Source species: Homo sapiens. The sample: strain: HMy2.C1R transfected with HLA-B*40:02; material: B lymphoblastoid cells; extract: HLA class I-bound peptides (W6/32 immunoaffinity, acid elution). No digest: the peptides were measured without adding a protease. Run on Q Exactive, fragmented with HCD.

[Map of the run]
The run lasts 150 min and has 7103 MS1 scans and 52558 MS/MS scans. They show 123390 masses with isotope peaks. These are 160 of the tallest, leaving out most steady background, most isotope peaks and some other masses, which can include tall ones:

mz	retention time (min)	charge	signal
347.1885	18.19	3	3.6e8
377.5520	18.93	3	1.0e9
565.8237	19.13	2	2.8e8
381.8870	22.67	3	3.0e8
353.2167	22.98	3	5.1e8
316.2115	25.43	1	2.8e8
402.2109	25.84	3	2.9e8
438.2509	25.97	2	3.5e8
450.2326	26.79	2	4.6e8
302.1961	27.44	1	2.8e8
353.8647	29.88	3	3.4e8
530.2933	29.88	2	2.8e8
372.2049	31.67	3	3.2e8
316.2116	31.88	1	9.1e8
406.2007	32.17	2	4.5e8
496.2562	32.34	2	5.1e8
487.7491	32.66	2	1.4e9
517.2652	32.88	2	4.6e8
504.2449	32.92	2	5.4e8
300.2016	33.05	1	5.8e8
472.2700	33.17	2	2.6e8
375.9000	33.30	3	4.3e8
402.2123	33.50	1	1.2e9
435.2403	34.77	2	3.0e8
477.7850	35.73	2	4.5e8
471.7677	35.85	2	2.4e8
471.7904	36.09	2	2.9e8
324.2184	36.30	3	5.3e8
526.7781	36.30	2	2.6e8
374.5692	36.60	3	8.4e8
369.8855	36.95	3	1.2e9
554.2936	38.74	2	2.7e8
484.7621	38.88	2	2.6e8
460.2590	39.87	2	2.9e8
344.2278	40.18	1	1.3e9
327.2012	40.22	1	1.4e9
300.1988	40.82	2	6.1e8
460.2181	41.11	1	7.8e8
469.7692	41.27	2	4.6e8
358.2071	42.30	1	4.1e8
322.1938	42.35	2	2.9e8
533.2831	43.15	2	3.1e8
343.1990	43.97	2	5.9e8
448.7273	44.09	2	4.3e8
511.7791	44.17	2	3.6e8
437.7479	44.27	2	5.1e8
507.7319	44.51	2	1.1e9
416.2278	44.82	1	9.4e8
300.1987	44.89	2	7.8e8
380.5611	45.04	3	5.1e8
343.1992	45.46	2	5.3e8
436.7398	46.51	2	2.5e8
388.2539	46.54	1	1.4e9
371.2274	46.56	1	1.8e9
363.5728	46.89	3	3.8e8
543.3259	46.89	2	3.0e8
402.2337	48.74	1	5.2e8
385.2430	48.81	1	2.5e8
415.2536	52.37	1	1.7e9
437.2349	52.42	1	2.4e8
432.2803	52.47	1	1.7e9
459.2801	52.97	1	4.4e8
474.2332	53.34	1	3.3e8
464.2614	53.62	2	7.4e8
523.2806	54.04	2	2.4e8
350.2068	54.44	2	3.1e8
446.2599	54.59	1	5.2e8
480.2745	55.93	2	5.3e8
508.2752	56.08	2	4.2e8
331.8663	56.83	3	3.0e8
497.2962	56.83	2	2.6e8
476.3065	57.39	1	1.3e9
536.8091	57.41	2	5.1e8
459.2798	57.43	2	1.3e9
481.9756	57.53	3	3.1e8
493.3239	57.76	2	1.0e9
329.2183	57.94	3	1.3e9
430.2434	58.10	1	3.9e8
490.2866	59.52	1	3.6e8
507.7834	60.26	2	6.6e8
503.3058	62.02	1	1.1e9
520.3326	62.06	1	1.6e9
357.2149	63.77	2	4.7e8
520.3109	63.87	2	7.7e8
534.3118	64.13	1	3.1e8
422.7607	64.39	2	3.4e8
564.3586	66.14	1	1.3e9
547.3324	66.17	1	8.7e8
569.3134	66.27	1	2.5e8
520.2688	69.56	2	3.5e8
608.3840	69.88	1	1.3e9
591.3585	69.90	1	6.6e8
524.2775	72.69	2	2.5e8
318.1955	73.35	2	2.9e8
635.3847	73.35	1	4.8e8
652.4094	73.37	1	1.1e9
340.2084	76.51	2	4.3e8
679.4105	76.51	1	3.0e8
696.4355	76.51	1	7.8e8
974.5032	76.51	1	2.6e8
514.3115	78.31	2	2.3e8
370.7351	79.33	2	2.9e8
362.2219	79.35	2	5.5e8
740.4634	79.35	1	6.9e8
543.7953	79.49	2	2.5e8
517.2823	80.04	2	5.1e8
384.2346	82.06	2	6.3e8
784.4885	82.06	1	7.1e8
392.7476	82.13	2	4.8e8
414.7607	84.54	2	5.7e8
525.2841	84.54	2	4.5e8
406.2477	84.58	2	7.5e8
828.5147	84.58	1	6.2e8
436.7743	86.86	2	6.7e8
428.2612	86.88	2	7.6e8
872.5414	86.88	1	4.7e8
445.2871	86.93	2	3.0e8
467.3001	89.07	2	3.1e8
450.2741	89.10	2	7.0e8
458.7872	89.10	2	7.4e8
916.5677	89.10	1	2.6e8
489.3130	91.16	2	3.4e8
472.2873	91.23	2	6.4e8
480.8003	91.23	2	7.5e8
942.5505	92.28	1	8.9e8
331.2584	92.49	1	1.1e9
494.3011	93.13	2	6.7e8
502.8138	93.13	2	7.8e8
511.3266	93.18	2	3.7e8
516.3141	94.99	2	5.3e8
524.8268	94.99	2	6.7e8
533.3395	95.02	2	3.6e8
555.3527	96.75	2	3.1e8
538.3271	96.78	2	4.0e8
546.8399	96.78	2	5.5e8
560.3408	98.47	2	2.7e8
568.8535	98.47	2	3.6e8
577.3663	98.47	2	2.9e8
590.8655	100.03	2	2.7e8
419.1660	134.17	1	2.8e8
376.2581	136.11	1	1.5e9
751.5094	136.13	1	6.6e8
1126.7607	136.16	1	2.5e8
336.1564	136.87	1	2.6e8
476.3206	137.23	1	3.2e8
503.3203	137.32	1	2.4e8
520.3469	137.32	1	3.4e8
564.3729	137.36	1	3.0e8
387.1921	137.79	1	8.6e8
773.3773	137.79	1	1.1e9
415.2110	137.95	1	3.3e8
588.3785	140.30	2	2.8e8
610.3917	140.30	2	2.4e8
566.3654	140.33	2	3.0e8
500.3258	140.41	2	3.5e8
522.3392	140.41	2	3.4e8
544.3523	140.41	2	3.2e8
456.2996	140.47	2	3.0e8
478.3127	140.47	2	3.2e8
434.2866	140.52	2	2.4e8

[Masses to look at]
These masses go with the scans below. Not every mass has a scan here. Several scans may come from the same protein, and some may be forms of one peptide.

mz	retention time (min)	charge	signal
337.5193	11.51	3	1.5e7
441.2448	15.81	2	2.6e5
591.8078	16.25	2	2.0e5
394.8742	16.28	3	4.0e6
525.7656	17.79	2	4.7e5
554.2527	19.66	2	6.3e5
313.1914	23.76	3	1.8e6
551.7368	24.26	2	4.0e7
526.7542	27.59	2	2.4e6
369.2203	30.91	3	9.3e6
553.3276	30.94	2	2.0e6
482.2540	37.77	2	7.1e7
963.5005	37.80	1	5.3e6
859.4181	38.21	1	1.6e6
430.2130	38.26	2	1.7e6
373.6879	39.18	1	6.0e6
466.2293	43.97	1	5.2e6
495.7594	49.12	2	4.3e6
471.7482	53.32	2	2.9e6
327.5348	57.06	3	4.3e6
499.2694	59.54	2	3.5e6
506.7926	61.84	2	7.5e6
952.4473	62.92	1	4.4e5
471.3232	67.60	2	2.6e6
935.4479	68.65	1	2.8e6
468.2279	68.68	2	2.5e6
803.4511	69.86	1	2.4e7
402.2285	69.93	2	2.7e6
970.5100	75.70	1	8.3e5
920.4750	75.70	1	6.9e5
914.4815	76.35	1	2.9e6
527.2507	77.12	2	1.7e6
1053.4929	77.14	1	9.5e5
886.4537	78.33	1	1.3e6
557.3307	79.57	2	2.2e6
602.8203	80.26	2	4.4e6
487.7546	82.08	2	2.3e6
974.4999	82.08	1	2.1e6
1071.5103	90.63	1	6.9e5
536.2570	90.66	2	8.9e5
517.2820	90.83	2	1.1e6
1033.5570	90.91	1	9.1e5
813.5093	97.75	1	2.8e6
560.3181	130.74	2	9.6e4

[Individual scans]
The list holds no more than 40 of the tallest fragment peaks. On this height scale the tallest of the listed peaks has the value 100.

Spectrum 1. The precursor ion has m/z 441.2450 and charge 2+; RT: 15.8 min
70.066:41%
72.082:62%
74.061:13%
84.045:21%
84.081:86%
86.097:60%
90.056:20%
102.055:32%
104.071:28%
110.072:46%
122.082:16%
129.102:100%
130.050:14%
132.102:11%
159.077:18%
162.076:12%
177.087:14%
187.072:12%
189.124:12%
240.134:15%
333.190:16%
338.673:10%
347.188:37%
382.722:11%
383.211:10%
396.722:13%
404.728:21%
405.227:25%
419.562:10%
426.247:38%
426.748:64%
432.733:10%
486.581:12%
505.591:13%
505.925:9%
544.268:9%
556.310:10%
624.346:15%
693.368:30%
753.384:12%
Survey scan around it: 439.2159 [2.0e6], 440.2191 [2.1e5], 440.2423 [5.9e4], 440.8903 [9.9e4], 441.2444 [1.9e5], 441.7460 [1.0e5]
Explained peaks: {"90.06": "y1 +A", "189.12": "y2 +V", "624.35": "y6", "753.38": "y7 +E", "556.31": "b5", "693.37": "b6 +H", "347.19": "b6++", "396.72": "b7++ +V", "240.13": "b2-H2O", "338.67": "b6-NH3++", "432.73": "precursor-NH3++", "72.08": "immonium V", "84.05": "immonium E-H2O", "84.08": "immonium K-NH3", "86.10": "immonium L/I", "102.06": "immonium E", "110.07": "immonium H"}
First choice: KEIGQHVA
Confidence in the match: high, 99%
Source protein: Peroxisomal N(1)-acetyl-spermine/spermidine oxidase (PAOX, Q6QHF9)

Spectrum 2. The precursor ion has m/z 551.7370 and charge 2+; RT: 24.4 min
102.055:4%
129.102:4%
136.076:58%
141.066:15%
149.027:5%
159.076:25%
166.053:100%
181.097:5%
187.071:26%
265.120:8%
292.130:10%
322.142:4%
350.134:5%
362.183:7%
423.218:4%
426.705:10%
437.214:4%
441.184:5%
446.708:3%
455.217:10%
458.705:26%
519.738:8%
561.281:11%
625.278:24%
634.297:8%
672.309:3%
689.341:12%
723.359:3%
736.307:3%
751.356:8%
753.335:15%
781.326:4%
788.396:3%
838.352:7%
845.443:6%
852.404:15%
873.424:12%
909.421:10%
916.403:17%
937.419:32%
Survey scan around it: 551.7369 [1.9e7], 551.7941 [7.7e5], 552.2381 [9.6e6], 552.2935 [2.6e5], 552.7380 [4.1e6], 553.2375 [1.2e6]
Explained peaks: nothing assigned
First choice: not identified

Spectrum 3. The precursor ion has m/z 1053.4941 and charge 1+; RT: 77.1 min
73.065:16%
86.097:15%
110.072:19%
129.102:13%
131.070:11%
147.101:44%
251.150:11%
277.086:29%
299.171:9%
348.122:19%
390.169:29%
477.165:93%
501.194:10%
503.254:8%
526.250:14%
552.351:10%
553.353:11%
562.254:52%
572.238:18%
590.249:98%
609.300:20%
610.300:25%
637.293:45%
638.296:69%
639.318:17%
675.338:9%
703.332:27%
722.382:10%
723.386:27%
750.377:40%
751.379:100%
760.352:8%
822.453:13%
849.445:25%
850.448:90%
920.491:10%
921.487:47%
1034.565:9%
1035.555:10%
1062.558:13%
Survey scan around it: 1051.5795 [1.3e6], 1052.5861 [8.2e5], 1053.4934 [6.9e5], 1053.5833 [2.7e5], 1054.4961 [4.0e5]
Explained peaks: {"348.12": "b3 +AEM[Oxidation]", "477.17": "b4 +E", "590.25": "b5 +I", "703.33": "b6 +I", "760.35": "b7 +G", "526.25": "b5-CH4SO", "572.24": "b5-H2O", "562.25": "a5", "675.34": "a6", "299.17": "int IGQ", "390.17": "int M[Oxidation]EI", "503.25": "int M[Oxidation]EII", "86.10": "immonium L/I"}
First choice: AEM[Oxidation]EIIGQF
Confidence in the match: high, 99%
Source protein: Mismatch repair endonuclease PMS2 (PMS2, P54278)

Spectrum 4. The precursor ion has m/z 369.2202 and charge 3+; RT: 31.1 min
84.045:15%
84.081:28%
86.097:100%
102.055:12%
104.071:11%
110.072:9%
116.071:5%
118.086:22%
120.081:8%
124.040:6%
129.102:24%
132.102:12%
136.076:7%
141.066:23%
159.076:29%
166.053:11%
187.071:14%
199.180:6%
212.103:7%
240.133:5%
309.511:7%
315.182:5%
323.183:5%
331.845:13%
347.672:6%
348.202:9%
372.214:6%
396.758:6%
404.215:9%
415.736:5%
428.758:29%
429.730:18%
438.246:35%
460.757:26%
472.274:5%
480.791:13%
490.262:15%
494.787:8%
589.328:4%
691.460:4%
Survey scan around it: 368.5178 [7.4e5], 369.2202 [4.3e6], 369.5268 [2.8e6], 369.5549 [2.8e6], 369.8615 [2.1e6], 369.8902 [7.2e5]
Explained peaks: {"118.09": "y1 +V", "438.25": "b7++", "494.79": "b8++ +I", "240.13": "b2-H2O", "372.21": "b6-H2O++", "429.73": "b7-NH3++", "84.05": "immonium E-H2O", "84.08": "immonium K-NH3", "86.10": "immonium L/I", "102.06": "immonium E", "110.07": "immonium H"}
First choice: KELRHPNIV
Confidence in the match: fairly high, 90%
Source protein: Cyclin-dependent kinase 1 (CDK1, P06493)

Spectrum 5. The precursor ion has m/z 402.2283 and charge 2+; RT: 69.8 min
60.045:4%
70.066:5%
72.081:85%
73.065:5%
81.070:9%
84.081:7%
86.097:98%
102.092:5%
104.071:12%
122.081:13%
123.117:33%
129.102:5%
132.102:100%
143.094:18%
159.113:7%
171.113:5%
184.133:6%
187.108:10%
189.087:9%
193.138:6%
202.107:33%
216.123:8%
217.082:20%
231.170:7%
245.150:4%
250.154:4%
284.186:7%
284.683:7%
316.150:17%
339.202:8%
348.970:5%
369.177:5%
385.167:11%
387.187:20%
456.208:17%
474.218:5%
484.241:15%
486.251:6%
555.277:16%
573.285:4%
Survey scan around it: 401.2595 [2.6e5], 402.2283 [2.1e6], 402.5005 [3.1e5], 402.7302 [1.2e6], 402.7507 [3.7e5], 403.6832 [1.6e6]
Explained peaks: {"132.10": "y1 +L", "231.17": "y2 +V", "217.08": "b2 +SE", "316.15": "b3 +V", "387.19": "b4 +A", "486.25": "b5 +V", "573.29": "b6 +S", "369.18": "b4-H2O", "555.28": "b6-H2O", "60.05": "a1", "189.09": "a2", "159.11": "int VS-CO", "171.11": "int VA", "187.11": "int VS", "72.08": "immonium V", "86.10": "immonium L/I"}
First choice: SEVAVSVL
Confidence in the match: high, 99%
Source protein: Condensin complex subunit 3 (NCAPG, Q9BPX3)

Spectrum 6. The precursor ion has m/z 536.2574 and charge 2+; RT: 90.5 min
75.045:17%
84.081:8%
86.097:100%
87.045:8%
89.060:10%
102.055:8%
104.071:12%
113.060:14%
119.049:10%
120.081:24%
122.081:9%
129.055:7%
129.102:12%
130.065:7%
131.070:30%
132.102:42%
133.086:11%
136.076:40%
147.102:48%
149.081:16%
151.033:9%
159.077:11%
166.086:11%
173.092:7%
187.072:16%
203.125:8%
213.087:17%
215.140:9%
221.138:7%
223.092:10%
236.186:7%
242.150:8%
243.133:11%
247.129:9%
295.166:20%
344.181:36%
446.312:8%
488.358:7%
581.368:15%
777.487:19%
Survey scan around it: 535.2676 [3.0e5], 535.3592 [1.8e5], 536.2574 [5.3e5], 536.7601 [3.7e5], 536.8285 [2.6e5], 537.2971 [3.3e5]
Explained peaks: {"132.10": "y1 +L", "247.13": "y2 +D", "344.18": "y3 +P", "187.07": "b2 +GE", "159.08": "a2", "86.10": "immonium L/I", "102.06": "immonium E"}
First choice: GELQNWPDL
Confidence in the match: fairly high, 95%
Source protein: Transportin-1 (TNPO1, Q92973)

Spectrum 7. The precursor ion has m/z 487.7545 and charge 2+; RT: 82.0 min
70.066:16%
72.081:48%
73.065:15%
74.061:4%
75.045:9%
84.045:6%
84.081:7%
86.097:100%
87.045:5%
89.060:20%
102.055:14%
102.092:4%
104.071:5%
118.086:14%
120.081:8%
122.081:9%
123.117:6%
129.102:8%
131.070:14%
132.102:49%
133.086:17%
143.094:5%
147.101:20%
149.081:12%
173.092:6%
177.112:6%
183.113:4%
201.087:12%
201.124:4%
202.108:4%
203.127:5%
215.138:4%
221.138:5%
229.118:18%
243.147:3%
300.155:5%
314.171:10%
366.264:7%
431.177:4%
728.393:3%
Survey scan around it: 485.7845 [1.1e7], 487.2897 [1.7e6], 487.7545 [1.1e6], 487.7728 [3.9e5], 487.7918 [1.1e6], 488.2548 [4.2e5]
Explained peaks: {"132.10": "y1 +L", "201.09": "b2 +AE", "314.17": "b3 +I", "173.09": "a2", "201.12": "int LD-CO", "229.12": "int LD", "431.18": "int LDSD", "72.08": "immonium V", "84.05": "immonium E-H2O", "86.10": "immonium L/I", "102.06": "immonium E"}
First choice: AEILDSDVL
Confidence in the match: medium, 80%
Source protein: Transportin-1 (TNPO1, Q92973), if the peptide is right

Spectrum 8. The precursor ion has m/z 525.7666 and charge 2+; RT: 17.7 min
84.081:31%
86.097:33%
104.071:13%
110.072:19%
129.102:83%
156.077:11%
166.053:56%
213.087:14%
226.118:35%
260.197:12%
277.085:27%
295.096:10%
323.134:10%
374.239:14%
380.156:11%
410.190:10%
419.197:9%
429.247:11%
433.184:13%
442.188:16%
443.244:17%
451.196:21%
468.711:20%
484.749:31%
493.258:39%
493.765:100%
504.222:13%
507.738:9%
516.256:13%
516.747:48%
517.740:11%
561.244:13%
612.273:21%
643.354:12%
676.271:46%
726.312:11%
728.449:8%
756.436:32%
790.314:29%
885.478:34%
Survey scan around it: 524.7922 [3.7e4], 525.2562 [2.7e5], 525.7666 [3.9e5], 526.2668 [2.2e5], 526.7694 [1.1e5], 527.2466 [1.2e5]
Explained peaks: {"166.05": "y1 +M[Oxidation]", "295.10": "y2 +E", "643.35": "b6", "756.44": "b7 +L", "885.48": "b8 +E", "443.24": "b8++", "277.09": "y2-H2O", "493.77": "precursor-CH4SO++", "84.08": "immonium K-NH3", "86.10": "immonium L/I"}
First choice: GERKTALEM[Oxidation]
Confidence in the match: low, 60%
Other candidates: TVARGSALEM[Oxidation] - very low, 30%
Source protein: DNA-directed RNA polymerases I and III subunit RPAC2 (POLR1D, P0DPB6), if the peptide is right
Likely interfering peptide: REM[Oxidation]AGDNKL (2+, m/z 525.26): y2 260.20, y3 374.24, b3 433.18, b4 504.22, b5 561.24, b6 676.27, b7 790.31

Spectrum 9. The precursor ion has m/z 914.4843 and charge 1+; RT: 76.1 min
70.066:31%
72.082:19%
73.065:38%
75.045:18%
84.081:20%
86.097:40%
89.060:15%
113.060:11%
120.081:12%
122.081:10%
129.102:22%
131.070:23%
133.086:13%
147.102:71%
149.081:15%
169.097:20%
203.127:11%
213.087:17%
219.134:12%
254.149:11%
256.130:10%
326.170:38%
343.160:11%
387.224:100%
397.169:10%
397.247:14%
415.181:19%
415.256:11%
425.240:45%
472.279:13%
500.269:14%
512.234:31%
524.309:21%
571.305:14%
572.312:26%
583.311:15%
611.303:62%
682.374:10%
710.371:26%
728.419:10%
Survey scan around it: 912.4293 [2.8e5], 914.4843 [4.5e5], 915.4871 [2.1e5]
Explained peaks: {"728.42": "y7", "512.23": "b5", "611.30": "b6 +V", "710.37": "b7 +V", "256.13": "a3", "583.31": "a6", "682.37": "a7", "326.17": "int PDL", "425.24": "int PDLV", "524.31": "int PDLVV", "70.07": "immonium P", "72.08": "immonium V", "86.10": "immonium L/I"}
First choice: GEPDLVVSV
Confidence in the match: fairly high, 95%
Source protein: RecQ-mediated genome instability protein 1 (RMI1, Q9H9A7)

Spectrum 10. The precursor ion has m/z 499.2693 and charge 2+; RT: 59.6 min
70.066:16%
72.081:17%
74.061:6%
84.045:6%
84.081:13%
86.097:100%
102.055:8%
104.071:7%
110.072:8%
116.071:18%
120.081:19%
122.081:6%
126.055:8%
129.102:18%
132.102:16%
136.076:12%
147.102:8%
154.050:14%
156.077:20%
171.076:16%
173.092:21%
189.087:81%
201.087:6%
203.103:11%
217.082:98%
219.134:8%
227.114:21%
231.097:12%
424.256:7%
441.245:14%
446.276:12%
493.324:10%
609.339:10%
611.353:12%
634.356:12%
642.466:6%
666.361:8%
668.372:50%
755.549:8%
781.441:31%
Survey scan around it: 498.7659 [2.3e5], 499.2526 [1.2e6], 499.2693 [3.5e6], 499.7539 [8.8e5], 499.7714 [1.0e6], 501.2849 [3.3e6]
Explained peaks: {"156.08": "y1 +H", "227.11": "y2 +A", "441.25": "y4 +TI", "611.35": "y6 +GI", "668.37": "y7 +G", "217.08": "b2 +SE", "189.09": "a2", "74.06": "immonium T", "84.05": "immonium E-H2O", "86.10": "immonium L/I", "102.06": "immonium E", "110.07": "immonium H"}
First choice: SEIGGITIAH
Confidence in the match: high, 99%
Source protein: Signal transducer and activator of transcription 6 (STAT6, P42226)

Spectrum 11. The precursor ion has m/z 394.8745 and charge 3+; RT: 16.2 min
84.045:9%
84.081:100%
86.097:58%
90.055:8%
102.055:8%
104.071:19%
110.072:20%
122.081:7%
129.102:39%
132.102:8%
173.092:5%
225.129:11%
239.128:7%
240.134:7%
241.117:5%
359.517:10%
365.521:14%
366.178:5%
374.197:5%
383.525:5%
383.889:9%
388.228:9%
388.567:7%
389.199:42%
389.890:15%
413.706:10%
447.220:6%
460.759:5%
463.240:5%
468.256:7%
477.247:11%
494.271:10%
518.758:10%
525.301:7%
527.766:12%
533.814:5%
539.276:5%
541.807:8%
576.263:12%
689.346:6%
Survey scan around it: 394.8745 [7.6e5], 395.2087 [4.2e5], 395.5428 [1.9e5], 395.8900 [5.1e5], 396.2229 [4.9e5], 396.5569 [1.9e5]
Explained peaks: {"90.06": "y1 +A", "447.22": "y4 +KND", "576.26": "y5 +E", "689.35": "y6 +I", "413.71": "y7++ +H", "463.24": "y8++ +V", "527.77": "y9++ +E", "494.27": "b4", "518.76": "y9-H2O++", "240.13": "b2-H2O", "241.12": "b2-NH3", "477.25": "b4-NH3", "239.13": "b4-NH3++", "389.20": "precursor-NH3+++", "366.18": "int EVH", "84.05": "immonium E-H2O", "84.08": "immonium K-NH3", "86.10": "immonium L/I", "102.06": "immonium E", "110.07": "immonium H"}
First choice: KEVHIEKNDA
Confidence in the match: high, 99%
Source protein: Condensin complex subunit 3 (NCAPG, Q9BPX3)

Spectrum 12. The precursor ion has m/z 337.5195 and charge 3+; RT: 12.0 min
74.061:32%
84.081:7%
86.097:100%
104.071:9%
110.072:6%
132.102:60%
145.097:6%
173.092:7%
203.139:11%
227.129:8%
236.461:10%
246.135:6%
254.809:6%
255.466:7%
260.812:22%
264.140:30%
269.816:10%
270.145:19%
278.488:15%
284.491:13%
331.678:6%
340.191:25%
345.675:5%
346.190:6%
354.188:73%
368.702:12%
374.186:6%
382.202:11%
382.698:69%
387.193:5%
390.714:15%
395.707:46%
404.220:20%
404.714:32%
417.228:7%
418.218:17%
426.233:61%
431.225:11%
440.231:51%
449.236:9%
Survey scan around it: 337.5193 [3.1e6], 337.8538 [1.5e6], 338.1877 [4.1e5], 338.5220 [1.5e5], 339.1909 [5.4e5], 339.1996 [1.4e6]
Explained peaks: {"132.10": "y1 +L", "203.14": "y2 +A", "354.19": "b6++", "404.71": "b7++ +T", "440.23": "b8++ +A", "345.68": "b6-NH3++", "395.71": "b7-H2O++", "431.23": "b8-H2O++", "173.09": "a2", "74.06": "immonium T", "86.10": "immonium L/I", "110.07": "immonium H"}
First choice: AERRGHTAL
Confidence in the match: medium, 65%
Source protein: NF-kappa-B inhibitor beta (NFKBIB, Q15653), if the peptide is right

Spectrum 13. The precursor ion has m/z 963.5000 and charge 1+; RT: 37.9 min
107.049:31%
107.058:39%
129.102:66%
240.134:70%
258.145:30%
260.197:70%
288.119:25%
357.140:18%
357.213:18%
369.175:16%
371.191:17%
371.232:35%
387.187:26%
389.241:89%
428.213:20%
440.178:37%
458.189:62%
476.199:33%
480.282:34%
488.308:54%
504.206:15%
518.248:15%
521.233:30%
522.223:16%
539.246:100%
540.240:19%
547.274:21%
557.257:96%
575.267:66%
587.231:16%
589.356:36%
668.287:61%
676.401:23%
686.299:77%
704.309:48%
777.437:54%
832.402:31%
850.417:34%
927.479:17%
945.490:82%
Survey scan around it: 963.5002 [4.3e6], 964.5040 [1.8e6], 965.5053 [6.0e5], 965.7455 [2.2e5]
Explained peaks: {"260.20": "y2 +KL", "389.24": "y3 +E", "488.31": "y4 +V", "589.36": "y5 +T", "777.44": "y7 +TS", "288.12": "b3 +GET", "476.20": "b5 +ST", "575.27": "b6 +V", "704.31": "b7 +E", "832.40": "b8 +K", "371.23": "y3-H2O", "357.14": "b4-H2O", "458.19": "b5-H2O", "557.26": "b6-H2O", "686.30": "b7-H2O", "547.27": "a6", "945.49": "precursor-H2O", "240.13": "int EK-H2O", "258.15": "int EK", "357.21": "int VEK"}
First choice: GETSTVEKL
Confidence in the match: high, 99%
Source protein: NF-kappa-B inhibitor beta (NFKBIB, Q15653)

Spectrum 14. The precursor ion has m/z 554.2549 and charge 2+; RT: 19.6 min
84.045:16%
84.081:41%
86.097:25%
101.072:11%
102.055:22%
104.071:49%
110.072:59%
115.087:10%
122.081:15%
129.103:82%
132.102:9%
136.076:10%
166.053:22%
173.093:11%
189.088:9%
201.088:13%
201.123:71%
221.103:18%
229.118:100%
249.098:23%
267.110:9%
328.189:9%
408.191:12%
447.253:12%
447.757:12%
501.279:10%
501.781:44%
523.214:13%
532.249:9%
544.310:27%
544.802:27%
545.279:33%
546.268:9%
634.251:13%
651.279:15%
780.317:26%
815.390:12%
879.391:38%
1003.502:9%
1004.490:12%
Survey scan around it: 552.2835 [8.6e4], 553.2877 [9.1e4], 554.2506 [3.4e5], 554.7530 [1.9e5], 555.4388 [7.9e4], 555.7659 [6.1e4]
Explained peaks: {"166.05": "y1 +M[Oxidation]", "408.19": "y3 +NK", "523.21": "y4 +D", "651.28": "y5 +Q", "780.32": "y6 +E", "879.39": "y7 +V", "229.12": "b2 +VE", "328.19": "b3 +V", "634.25": "y5-NH3", "815.39": "y7-CH4SO", "201.12": "a2", "84.05": "immonium E-H2O", "84.08": "immonium K-NH3", "101.07": "immonium Q", "102.06": "immonium E"}
First choice: VEVEQDNKM[Oxidation]
Confidence in the match: high, 99%
Source protein: Rho GTPase-activating protein 45 (ARHGAP45, Q92619)

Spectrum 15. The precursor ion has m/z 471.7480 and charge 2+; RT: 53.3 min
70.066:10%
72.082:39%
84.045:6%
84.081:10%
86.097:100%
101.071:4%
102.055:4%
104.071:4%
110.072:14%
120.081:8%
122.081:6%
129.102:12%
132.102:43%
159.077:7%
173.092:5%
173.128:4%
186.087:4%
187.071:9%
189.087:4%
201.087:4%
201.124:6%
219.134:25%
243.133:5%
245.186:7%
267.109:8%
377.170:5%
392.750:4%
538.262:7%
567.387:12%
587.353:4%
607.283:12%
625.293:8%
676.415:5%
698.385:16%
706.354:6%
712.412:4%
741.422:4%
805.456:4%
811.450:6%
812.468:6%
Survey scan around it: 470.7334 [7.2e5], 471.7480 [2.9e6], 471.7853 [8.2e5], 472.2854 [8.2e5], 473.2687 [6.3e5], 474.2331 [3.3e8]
Explained peaks: {"132.10": "y1 +L", "219.13": "y2 +S", "267.11": "b2 +HE", "538.26": "b5 +TAV", "625.29": "b6 +S", "201.12": "y2-H2O", "607.28": "b6-H2O", "706.35": "b7-H2O", "173.09": "int TA", "72.08": "immonium V", "84.05": "immonium E-H2O", "86.10": "immonium L/I", "102.06": "immonium E", "110.07": "immonium H"}
First choice: HETAVSVSL
Confidence in the match: high, 99%
Source protein: Phospholipid-transporting ATPase IF (ATP11B, Q9Y2G3)

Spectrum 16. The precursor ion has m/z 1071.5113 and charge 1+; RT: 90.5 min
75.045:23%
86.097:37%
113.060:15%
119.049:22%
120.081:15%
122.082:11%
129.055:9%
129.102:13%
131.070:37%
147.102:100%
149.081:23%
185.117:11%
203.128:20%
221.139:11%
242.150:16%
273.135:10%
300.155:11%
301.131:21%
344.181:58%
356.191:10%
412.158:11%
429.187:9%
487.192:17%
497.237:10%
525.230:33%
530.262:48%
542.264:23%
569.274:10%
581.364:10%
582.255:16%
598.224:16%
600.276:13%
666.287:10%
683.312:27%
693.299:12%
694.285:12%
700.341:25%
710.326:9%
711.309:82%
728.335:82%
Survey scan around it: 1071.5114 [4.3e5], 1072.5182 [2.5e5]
Explained peaks: {"344.18": "y3 +PDL", "530.26": "y4 +W", "300.16": "b3 +GEL", "728.34": "b6 +QNW", "525.23": "b5-NH3", "710.33": "b6-H2O", "711.31": "b6-NH3", "700.34": "a6", "242.15": "int LQ", "273.14": "int NW-CO", "301.13": "int NW", "356.19": "int LQN", "429.19": "int QNW", "86.10": "immonium L/I"}
First choice: GELQNWPDL
Confidence in the match: fairly high, 90%
Source protein: Transportin-1 (TNPO1, Q92973)

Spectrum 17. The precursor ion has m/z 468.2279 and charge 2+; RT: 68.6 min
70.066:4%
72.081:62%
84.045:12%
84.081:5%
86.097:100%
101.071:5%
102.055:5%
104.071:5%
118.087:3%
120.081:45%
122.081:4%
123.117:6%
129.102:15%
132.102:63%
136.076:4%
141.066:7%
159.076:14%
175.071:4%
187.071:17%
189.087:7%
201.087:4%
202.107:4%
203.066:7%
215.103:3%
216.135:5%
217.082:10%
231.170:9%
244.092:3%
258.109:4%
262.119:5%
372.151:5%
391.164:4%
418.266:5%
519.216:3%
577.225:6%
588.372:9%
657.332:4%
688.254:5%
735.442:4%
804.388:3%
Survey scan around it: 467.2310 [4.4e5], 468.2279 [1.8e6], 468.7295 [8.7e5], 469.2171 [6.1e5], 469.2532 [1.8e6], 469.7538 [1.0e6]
Explained peaks: {"132.10": "y1 +L", "231.17": "y2 +V", "187.07": "b2 +GE", "577.23": "b5 +FNE", "688.25": "b6-NH3", "159.08": "a2", "244.09": "int NE", "258.11": "int EQ", "262.12": "int FN", "372.15": "int NEQ", "391.16": "int EFN", "519.22": "int FNEQ", "72.08": "immonium V", "84.05": "immonium E-H2O", "86.10": "immonium L/I", "101.07": "immonium Q", "102.06": "immonium E", "120.08": "immonium F"}
First choice: GEFNEQVL
Confidence in the match: fairly high, 95%
Source protein: Serine/threonine-protein kinase SIK2 (SIK2, Q9H0K1)

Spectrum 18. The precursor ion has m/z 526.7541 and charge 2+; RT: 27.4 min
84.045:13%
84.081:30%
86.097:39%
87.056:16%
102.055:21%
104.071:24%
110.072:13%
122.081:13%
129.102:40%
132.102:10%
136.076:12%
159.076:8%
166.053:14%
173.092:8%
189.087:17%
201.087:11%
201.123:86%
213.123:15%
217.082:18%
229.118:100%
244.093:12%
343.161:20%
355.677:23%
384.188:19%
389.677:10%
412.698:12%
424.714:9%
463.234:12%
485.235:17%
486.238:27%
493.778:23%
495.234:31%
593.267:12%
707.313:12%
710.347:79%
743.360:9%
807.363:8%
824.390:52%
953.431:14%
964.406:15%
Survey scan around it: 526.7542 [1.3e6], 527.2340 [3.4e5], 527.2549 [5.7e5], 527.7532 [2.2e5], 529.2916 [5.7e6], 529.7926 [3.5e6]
Explained peaks: {"384.19": "y3 +HEV", "485.24": "y4 +T", "710.35": "y6 +PQ", "355.68": "y6++", "824.39": "y7 +N", "412.70": "y7++", "953.43": "y8 +E", "229.12": "b2 +VE", "343.16": "b3 +N", "807.36": "y7-NH3", "201.12": "a2", "244.09": "int EN", "593.27": "int PQTHE", "84.05": "immonium E-H2O", "87.06": "immonium N", "102.06": "immonium E", "110.07": "immonium H"}
First choice: VENPQTHEV
Confidence in the match: high, 99%
Source protein: Mannose-1-phosphate guanylyltransferase regulatory subunit alpha (GMPPA, Q96IJ6)

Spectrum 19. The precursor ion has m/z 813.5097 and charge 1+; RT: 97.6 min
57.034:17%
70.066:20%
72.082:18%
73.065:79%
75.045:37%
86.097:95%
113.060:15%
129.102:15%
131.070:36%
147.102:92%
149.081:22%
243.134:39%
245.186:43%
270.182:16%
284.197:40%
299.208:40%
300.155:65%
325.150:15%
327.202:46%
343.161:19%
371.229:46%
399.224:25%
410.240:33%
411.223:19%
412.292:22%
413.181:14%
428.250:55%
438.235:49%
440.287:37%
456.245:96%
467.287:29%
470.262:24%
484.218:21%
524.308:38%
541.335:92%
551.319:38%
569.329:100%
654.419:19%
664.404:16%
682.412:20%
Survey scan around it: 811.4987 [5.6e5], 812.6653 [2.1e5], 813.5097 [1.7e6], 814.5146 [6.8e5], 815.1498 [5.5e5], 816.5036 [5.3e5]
Explained peaks: {"245.19": "y2 +LL", "243.13": "b2 +IE", "300.16": "b3 +G", "399.22": "b4 +V", "456.25": "b5 +G", "569.33": "b6 +I", "682.41": "b7 +L", "438.24": "b5-H2O", "551.32": "b6-H2O", "664.40": "b7-H2O", "371.23": "a4", "428.25": "a5", "541.34": "a6", "654.42": "a7", "270.18": "int VGI", "284.20": "int GIL", "327.20": "int GVGI", "343.16": "int EGVG", "72.08": "immonium V", "86.10": "immonium L/I"}
First choice: IEGVGILL
Confidence in the match: high, 99%
Source protein: Mitochondrial import inner membrane translocase subunit Tim17-B (TIMM17B, O60830)

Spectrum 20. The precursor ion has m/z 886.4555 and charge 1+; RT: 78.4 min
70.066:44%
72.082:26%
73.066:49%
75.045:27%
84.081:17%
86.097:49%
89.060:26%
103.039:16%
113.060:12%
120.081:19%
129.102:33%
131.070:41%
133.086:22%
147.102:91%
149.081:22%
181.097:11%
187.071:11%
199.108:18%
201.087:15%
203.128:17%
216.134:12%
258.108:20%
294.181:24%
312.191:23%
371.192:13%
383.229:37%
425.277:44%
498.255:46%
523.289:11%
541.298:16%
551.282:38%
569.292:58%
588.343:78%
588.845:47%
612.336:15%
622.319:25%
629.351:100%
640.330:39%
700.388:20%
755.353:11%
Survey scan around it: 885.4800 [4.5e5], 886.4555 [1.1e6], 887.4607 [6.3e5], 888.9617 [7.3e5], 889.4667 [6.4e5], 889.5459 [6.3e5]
Explained peaks: {"629.35": "y6", "700.39": "y7 +A", "187.07": "b2 +GE", "258.11": "b3 +A", "569.29": "b6 +PTL", "640.33": "b7 +A", "755.35": "b8 +D", "551.28": "b6-H2O", "622.32": "b7-H2O", "541.30": "a6", "612.34": "a7", "294.18": "int PTL-H2O", "312.19": "int PTL", "383.23": "int APTL", "498.26": "int PTLAD", "70.07": "immonium P", "86.10": "immonium L/I"}
First choice: GEAPTLADL
Confidence in the match: fairly high, 95%
Other candidates: QELPTADL - very low, 5%
Source protein: Valine--tRNA ligase (VARS1, P26640)

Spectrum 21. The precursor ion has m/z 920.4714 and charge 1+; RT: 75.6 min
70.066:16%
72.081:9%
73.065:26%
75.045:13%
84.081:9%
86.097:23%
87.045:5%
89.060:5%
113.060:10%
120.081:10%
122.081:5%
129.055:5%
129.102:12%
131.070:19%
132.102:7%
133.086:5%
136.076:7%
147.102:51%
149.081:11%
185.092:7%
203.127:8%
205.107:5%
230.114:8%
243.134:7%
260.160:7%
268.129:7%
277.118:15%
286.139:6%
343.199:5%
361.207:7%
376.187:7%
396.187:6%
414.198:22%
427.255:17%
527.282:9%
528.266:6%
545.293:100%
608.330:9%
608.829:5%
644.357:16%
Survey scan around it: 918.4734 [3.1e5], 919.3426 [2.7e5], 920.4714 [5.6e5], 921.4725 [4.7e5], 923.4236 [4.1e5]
Explained peaks: {"132.10": "y1 +L", "260.16": "y2 +Q", "361.21": "y3 +T", "545.29": "y5 +PS", "644.36": "y6 +V", "277.12": "b2 +FE", "376.19": "b3 +V", "343.20": "y3-H2O", "527.28": "y5-H2O", "528.27": "y5-NH3", "185.09": "int PS", "230.11": "int TQ", "268.13": "int PST-H2O", "286.14": "int PST", "414.20": "int PSTQ", "70.07": "immonium P", "72.08": "immonium V", "86.10": "immonium L/I", "120.08": "immonium F"}
First choice: FEVPSTQL
Confidence in the match: high, 99%
Source protein: Small ribosomal subunit protein mS27 (MRPS27, Q92552)

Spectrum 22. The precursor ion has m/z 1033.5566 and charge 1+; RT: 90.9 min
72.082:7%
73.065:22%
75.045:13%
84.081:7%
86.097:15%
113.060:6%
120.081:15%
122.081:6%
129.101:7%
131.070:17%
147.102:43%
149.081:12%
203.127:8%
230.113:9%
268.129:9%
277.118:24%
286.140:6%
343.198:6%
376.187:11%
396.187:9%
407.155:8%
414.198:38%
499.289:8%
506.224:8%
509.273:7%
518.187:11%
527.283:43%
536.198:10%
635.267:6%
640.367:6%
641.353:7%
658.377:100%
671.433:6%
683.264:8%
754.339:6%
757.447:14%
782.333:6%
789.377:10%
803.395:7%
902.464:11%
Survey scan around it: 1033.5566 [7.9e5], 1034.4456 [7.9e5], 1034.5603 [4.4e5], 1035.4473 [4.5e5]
Compared with scan 21, the neutral mass is about 113.09 Da heavier. Recurring here: scan 21's b2 and b3. Shifted by that mass: that scan's y5 to 658.38 (y6 here), y6 to 757.45 (y7 here).
Explained peaks: {"658.38": "y6", "757.45": "y7 +V", "277.12": "b2 +FE", "376.19": "b3 +V", "789.38": "b7", "902.46": "b8 +L", "640.37": "y6-H2O", "641.35": "y6-NH3", "268.13": "int PST-H2O", "286.14": "int PST", "343.20": "int TQL", "414.20": "int PSTQ", "527.28": "int PSTQL", "72.08": "immonium V", "86.10": "immonium L/I", "120.08": "immonium F"}
First choice: FEVPSTQLL
Confidence in the match: high, 99%
Source protein: Small ribosomal subunit protein mS27 (MRPS27, Q92552)

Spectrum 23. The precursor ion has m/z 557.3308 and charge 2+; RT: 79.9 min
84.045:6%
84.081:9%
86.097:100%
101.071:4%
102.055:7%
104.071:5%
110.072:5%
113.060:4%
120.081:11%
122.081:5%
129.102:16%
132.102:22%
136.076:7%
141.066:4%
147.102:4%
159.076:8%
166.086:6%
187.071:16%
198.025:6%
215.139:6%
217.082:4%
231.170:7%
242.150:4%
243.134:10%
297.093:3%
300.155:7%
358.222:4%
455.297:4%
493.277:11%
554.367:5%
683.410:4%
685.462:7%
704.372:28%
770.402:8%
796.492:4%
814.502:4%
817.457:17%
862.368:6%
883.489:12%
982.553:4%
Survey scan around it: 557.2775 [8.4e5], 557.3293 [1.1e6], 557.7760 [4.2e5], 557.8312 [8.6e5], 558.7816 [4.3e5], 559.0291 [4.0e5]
Explained peaks: {"132.10": "y1 +L", "231.17": "y2 +V", "685.46": "y7", "814.50": "y8 +E", "187.07": "b2 +GE", "300.16": "b3 +L", "770.40": "b8", "883.49": "b9 +L", "982.55": "b10 +V", "796.49": "y8-H2O", "159.08": "a2", "215.14": "int EL-CO", "243.13": "int EL", "84.05": "immonium E-H2O", "84.08": "immonium K-NH3", "86.10": "immonium L/I", "102.06": "immonium E"}
First choice: GELEAAKALVL
Confidence in the match: high, 99%
Source protein: Signal transducer and activator of transcription 6 (STAT6, P42226)

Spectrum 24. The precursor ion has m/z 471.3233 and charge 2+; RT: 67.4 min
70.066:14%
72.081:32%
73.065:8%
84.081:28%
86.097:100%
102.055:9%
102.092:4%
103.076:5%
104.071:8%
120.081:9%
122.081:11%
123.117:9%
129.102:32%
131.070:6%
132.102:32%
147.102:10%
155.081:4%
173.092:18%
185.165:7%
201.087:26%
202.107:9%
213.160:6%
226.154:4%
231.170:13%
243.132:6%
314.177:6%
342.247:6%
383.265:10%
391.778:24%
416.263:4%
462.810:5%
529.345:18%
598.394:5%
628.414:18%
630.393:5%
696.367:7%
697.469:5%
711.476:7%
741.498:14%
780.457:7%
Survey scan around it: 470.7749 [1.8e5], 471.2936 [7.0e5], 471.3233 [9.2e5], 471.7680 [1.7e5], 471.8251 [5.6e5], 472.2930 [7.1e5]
Explained peaks: {"132.10": "y1 +I", "231.17": "y2 +V", "598.39": "b6", "711.48": "b7 +L", "213.16": "y2-H2O", "462.81": "precursor-NH3++", "72.08": "immonium V", "84.08": "immonium K-NH3", "86.10": "immonium L/I"}
First choice: KLGVSLLVI
Confidence in the match: low, 40%
Other candidates: KLTAALIVL - very low, 10%; KDIKIIVL - very low, 10%; KEVKLIVL - very low, 5%

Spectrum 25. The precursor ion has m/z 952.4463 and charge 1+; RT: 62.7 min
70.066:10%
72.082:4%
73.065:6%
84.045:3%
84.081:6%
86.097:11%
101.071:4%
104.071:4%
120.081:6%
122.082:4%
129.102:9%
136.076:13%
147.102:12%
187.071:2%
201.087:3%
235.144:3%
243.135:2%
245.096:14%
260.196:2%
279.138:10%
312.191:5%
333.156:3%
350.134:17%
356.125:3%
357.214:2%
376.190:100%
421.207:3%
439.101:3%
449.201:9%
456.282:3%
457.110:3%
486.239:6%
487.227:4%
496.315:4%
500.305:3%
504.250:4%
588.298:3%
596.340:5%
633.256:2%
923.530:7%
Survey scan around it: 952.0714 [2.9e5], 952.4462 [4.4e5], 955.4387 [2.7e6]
Explained peaks: {"279.14": "y2 +M[Oxidation]L", "376.19": "y3 +P", "504.25": "y4 +Q", "187.07": "b2 +GE", "350.13": "b3 +Y", "449.20": "b4 +V", "312.19": "y3-CH4SO", "486.24": "y4-H2O", "487.23": "y4-NH3", "421.21": "a4", "245.10": "int PM[Oxidation]", "70.07": "immonium P", "72.08": "immonium V", "84.05": "immonium E-H2O", "86.10": "immonium L/I", "101.07": "immonium Q", "136.08": "immonium Y"}
First choice: GEYVQPM[Oxidation]L
Confidence in the match: high, 99%
Source protein: Transport and Golgi organization protein 2 homolog (TANGO2, Q6ICL3)

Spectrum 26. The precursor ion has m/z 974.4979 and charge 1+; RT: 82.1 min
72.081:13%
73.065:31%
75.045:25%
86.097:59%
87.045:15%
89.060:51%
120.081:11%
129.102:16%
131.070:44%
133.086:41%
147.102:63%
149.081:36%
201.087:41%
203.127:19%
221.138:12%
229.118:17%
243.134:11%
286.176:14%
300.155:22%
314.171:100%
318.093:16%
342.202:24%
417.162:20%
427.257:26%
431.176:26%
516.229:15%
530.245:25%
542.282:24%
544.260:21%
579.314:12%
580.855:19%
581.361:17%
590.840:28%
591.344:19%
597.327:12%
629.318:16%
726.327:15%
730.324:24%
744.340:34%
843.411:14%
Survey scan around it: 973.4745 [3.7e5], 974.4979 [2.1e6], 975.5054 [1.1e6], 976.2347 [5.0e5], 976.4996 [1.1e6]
Explained peaks: {"201.09": "b2 +AE", "314.17": "b3 +I", "427.26": "b4 +L", "542.28": "b5 +D", "629.32": "b6 +S", "744.34": "b7 +D", "843.41": "b8 +V", "530.25": "y5-H2O", "726.33": "b7-H2O", "286.18": "a3", "318.09": "int DSD", "342.20": "int ILD", "417.16": "int DSDV", "431.18": "int LDSD", "72.08": "immonium V", "86.10": "immonium L/I"}
First choice: AEILDSDVL
Confidence in the match: fairly high, 90%
Source protein: Transportin-1 (TNPO1, Q92973)

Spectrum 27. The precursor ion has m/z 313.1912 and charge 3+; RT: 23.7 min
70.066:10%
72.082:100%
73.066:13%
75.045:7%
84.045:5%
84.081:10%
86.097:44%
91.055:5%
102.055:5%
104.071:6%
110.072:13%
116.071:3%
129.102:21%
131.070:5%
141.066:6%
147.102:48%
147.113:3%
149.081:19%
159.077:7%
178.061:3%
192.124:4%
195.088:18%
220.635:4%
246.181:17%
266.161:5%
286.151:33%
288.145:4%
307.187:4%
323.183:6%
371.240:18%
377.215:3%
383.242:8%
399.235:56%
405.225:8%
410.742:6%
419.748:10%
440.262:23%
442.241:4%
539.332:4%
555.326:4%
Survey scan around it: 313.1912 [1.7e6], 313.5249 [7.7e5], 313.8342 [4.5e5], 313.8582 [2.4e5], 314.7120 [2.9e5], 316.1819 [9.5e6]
Explained peaks: {"246.18": "y2 +KV", "383.24": "y3 +H", "192.12": "y3++", "440.26": "y4 +G", "220.64": "y4++", "539.33": "y5 +V", "286.15": "b2 +RE", "399.24": "b3 +L", "555.33": "b5 +VG", "410.74": "b7++ +HK", "371.24": "a3", "307.19": "precursor-H2O+++", "195.09": "int GH", "266.16": "int HK", "323.18": "int GHK", "72.08": "immonium V", "84.05": "immonium E-H2O", "84.08": "immonium K-NH3", "86.10": "immonium L/I", "102.06": "immonium E", "110.07": "immonium H"}
First choice: RELVGHKV
Confidence in the match: high, 99%
Source protein: Phenylalanine--tRNA ligase alpha subunit (FARSA, Q9Y285)

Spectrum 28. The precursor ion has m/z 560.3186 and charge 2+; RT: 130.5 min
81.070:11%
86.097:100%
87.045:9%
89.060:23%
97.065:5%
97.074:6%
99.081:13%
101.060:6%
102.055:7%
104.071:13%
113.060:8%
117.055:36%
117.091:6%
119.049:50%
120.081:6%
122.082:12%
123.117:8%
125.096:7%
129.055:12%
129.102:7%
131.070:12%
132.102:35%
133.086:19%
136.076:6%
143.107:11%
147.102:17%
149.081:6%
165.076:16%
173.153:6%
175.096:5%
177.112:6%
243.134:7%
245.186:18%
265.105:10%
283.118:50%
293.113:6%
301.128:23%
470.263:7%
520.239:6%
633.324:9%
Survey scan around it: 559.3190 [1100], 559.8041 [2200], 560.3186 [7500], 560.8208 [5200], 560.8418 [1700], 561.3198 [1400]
Explained peaks: {"132.10": "y1 +I", "245.19": "y2 +L", "293.11": "b2 +YE", "520.24": "b4 +IN", "633.32": "b5 +L", "470.26": "int EINL", "86.10": "immonium L/I", "102.06": "immonium E", "136.08": "immonium Y"}
First choice: YEINLLELI
Confidence in the match: fairly high, 85%
Source protein: U3 small nucleolar RNA-associated protein 6 homolog (UTP6, Q9NYH9)

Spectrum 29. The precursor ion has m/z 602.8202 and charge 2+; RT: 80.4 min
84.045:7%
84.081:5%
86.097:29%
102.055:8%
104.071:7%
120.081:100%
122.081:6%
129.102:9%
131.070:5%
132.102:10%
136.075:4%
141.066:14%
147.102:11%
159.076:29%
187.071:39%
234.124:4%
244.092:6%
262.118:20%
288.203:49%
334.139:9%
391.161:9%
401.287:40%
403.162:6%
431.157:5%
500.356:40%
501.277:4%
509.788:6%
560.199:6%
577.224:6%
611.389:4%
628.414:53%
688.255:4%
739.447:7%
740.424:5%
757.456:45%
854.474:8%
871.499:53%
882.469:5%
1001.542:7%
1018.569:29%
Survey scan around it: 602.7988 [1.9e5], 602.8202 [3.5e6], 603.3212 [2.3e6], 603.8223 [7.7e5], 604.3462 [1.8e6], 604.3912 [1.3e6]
Relative to scan 17, this peptide measures about 269.18 Da heavier. Shared peaks include that scan's b2, b5 and y1. Moved by the same mass: that scan's y2 to 500.36 (y4 here).
Explained peaks: {"132.10": "y1 +L", "288.20": "y2 +R", "401.29": "y3 +L", "500.36": "y4 +V", "628.41": "y5 +Q", "757.46": "y6 +E", "871.50": "y7 +N", "1018.57": "y8 +F", "509.79": "y8++", "187.07": "b2 +GE", "334.14": "b3 +F", "577.22": "b5 +NE", "611.39": "y5-NH3", "739.45": "y6-H2O", "740.42": "y6-NH3", "854.47": "y7-NH3", "1001.54": "y8-NH3", "501.28": "y8-NH3++", "431.16": "b4-NH3", "560.20": "b5-NH3", "688.26": "b6-NH3", "159.08": "a2", "234.12": "int FN-CO", "244.09": "int NE", "262.12": "int FN", "391.16": "int EFN", "84.05": "immonium E-H2O", "86.10": "immonium L/I", "102.06": "immonium E", "120.08": "immonium F"}
First choice: GEFNEQVLRL
Confidence in the match: high, 99%
Source protein: Serine/threonine-protein kinase SIK2 (SIK2, Q9H0K1)

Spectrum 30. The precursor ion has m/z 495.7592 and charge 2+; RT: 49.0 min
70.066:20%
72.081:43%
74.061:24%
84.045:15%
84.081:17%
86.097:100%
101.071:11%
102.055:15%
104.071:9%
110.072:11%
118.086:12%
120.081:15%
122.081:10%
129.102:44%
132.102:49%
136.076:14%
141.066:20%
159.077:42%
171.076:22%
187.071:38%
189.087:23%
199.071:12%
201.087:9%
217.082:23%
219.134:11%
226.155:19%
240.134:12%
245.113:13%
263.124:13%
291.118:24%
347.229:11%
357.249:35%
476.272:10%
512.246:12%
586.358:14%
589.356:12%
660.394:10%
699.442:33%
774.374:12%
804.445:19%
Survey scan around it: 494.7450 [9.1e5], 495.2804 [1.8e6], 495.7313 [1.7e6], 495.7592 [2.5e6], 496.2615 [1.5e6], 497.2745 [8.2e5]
Explained peaks: {"132.10": "y1 +L", "219.13": "y2 +S", "347.23": "y3 +K", "476.27": "y4 +E", "589.36": "y5 +L", "660.39": "y6 +A", "804.45": "y8 +GS", "187.07": "b2 +GE", "159.08": "a2", "84.05": "immonium E-H2O", "84.08": "immonium K-NH3", "86.10": "immonium L/I", "102.06": "immonium E"}
First choice: GEGSALEKSL
Confidence in the match: high, 99%
Source protein: Zinc-regulated GTPase metalloprotein activator 1A (ZNG1A, Q9BRT8) (or a close relative)

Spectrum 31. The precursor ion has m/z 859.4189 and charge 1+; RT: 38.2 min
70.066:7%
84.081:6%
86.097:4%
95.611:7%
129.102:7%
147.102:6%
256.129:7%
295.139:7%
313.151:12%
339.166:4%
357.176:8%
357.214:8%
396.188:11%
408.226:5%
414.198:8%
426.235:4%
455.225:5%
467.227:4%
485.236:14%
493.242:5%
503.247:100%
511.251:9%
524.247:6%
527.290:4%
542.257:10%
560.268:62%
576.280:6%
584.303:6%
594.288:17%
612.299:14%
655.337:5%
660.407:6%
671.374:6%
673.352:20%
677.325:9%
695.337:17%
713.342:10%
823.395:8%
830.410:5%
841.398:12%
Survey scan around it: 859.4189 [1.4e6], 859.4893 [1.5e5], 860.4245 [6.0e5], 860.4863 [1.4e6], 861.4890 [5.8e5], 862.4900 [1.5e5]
Explained peaks: {"503.25": "y6", "560.27": "y7 +G", "673.35": "y8 +L", "357.18": "b4", "511.25": "b6 +PG", "612.30": "b7 +T", "713.34": "b8 +T", "485.24": "y6-H2O", "542.26": "y7-H2O", "655.34": "y8-H2O", "493.24": "b6-H2O", "594.29": "b7-H2O", "695.34": "b8-H2O", "584.30": "a7", "841.40": "precursor-H2O", "256.13": "int PGT", "313.15": "int GPGT", "414.20": "int PGTTG", "70.07": "immonium P", "86.10": "immonium L/I"}
First choice: GELGPGTTGA
Confidence in the match: high, 99%
Source protein: Cyclin-dependent kinase 12 (CDK12, Q9NYV4)

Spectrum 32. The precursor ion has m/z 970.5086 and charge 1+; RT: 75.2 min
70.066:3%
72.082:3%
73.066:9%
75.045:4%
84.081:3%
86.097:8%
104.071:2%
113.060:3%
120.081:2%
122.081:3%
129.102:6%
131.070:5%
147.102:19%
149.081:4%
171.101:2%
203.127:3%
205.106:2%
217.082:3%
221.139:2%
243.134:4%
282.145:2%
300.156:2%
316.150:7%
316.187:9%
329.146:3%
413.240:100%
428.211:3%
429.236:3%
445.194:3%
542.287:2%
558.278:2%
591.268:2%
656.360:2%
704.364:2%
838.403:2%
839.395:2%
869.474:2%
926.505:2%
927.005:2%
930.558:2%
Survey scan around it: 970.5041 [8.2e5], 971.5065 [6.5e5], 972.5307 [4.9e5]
Explained peaks: {"316.19": "y3 +PSL", "413.24": "y4 +P", "542.29": "y5 +E", "217.08": "b2 +SE", "316.15": "b3 +V", "429.24": "b4 +I", "558.28": "b5 +E", "243.13": "int IE", "282.15": "int PPS", "70.07": "immonium P", "72.08": "immonium V", "86.10": "immonium L/I"}
First choice: SEVIEPPSL
Confidence in the match: high, 99%
Source protein: Protein polybromo-1 (PBRM1, Q86U86)

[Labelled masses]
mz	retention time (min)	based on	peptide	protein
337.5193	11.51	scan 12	AERRGHTAL (uncertain)	NFKBIB, if the peptide is right
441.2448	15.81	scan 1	KEIGQHVA	PAOX
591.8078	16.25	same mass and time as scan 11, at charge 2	KEVHIEKNDA	NCAPG
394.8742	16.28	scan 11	KEVHIEKNDA	NCAPG
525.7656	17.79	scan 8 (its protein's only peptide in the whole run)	GERKTALEM[Oxidation] (uncertain)	POLR1D, if the peptide is right (rests on one peptide)
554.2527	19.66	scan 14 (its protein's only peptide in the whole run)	VEVEQDNKM[Oxidation]	ARHGAP45 (rests on one peptide)
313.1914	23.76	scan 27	RELVGHKV	FARSA
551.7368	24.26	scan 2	unassigned	-
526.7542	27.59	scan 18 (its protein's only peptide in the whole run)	VENPQTHEV	GMPPA (rests on one peptide)
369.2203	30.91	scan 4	KELRHPNIV	CDK1
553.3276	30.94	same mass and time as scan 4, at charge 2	KELRHPNIV	CDK1
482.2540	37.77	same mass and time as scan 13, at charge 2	GETSTVEKL	NFKBIB
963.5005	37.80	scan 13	GETSTVEKL	NFKBIB
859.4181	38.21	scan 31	GELGPGTTGA	CDK12
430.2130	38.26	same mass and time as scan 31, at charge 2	GELGPGTTGA	CDK12
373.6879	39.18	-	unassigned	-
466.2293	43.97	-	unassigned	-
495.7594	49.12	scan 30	GEGSALEKSL	ZNG1A (or a close relative)
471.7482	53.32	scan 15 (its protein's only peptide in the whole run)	HETAVSVSL	ATP11B (rests on one peptide)
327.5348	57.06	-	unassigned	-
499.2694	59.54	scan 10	SEIGGITIAH	STAT6
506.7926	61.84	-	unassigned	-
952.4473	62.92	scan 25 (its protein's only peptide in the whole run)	GEYVQPM[Oxidation]L	TANGO2 (rests on one peptide)
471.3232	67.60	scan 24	KLGVSLLVI (only a guess)	-
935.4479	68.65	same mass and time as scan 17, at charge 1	GEFNEQVL	SIK2
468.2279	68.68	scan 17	GEFNEQVL	SIK2
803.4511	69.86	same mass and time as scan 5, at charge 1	SEVAVSVL	NCAPG
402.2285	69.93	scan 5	SEVAVSVL	NCAPG
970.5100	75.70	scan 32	SEVIEPPSL	PBRM1
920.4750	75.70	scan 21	FEVPSTQL	MRPS27
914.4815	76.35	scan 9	GEPDLVVSV	RMI1
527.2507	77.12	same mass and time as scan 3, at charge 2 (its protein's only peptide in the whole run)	AEM[Oxidation]EIIGQF	PMS2 (rests on one peptide)
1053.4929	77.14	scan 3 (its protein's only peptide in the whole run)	AEM[Oxidation]EIIGQF	PMS2 (rests on one peptide)
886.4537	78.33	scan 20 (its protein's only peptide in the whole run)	GEAPTLADL	VARS1 (rests on one peptide)
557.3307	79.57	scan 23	GELEAAKALVL	STAT6
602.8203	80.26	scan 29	GEFNEQVLRL	SIK2
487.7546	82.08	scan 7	AEILDSDVL (uncertain)	TNPO1, if the peptide is right
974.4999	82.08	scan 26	AEILDSDVL	TNPO1
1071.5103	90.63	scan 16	GELQNWPDL	TNPO1
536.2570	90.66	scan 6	GELQNWPDL	TNPO1
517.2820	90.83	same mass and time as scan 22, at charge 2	FEVPSTQLL	MRPS27
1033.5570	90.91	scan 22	FEVPSTQLL	MRPS27
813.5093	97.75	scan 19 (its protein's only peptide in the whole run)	IEGVGILL	TIMM17B (rests on one peptide)
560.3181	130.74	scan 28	YEINLLELI	UTP6

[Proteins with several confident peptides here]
- Scans 5 and 11: 2 peptides of Condensin complex subunit 3 (NCAPG, Q9BPX3). These scans cover residues 294-301 and 545-554 of its 1015 residues.
- Scans 6, 16 and 26: 2 peptides of Transportin-1 (TNPO1, Q92973). These scans cover residues 129-137 and 168-176 of its 898 residues. Scan 7 may belong here too.
- Scans 10 and 23: 2 peptides of Signal transducer and activator of transcription 6 (STAT6, P42226). These scans cover residues 188-198 and 566-575 of its 847 residues.
- Scans 17 and 29: 2 peptides of Serine/threonine-protein kinase SIK2 (SIK2, Q9H0K1). These scans cover residues 294-303 of its 926 residues.
- Scans 21 and 22: 2 peptides of Small ribosomal subunit protein mS27 (MRPS27, Q92552). These scans cover residues 173-181 of its 414 residues.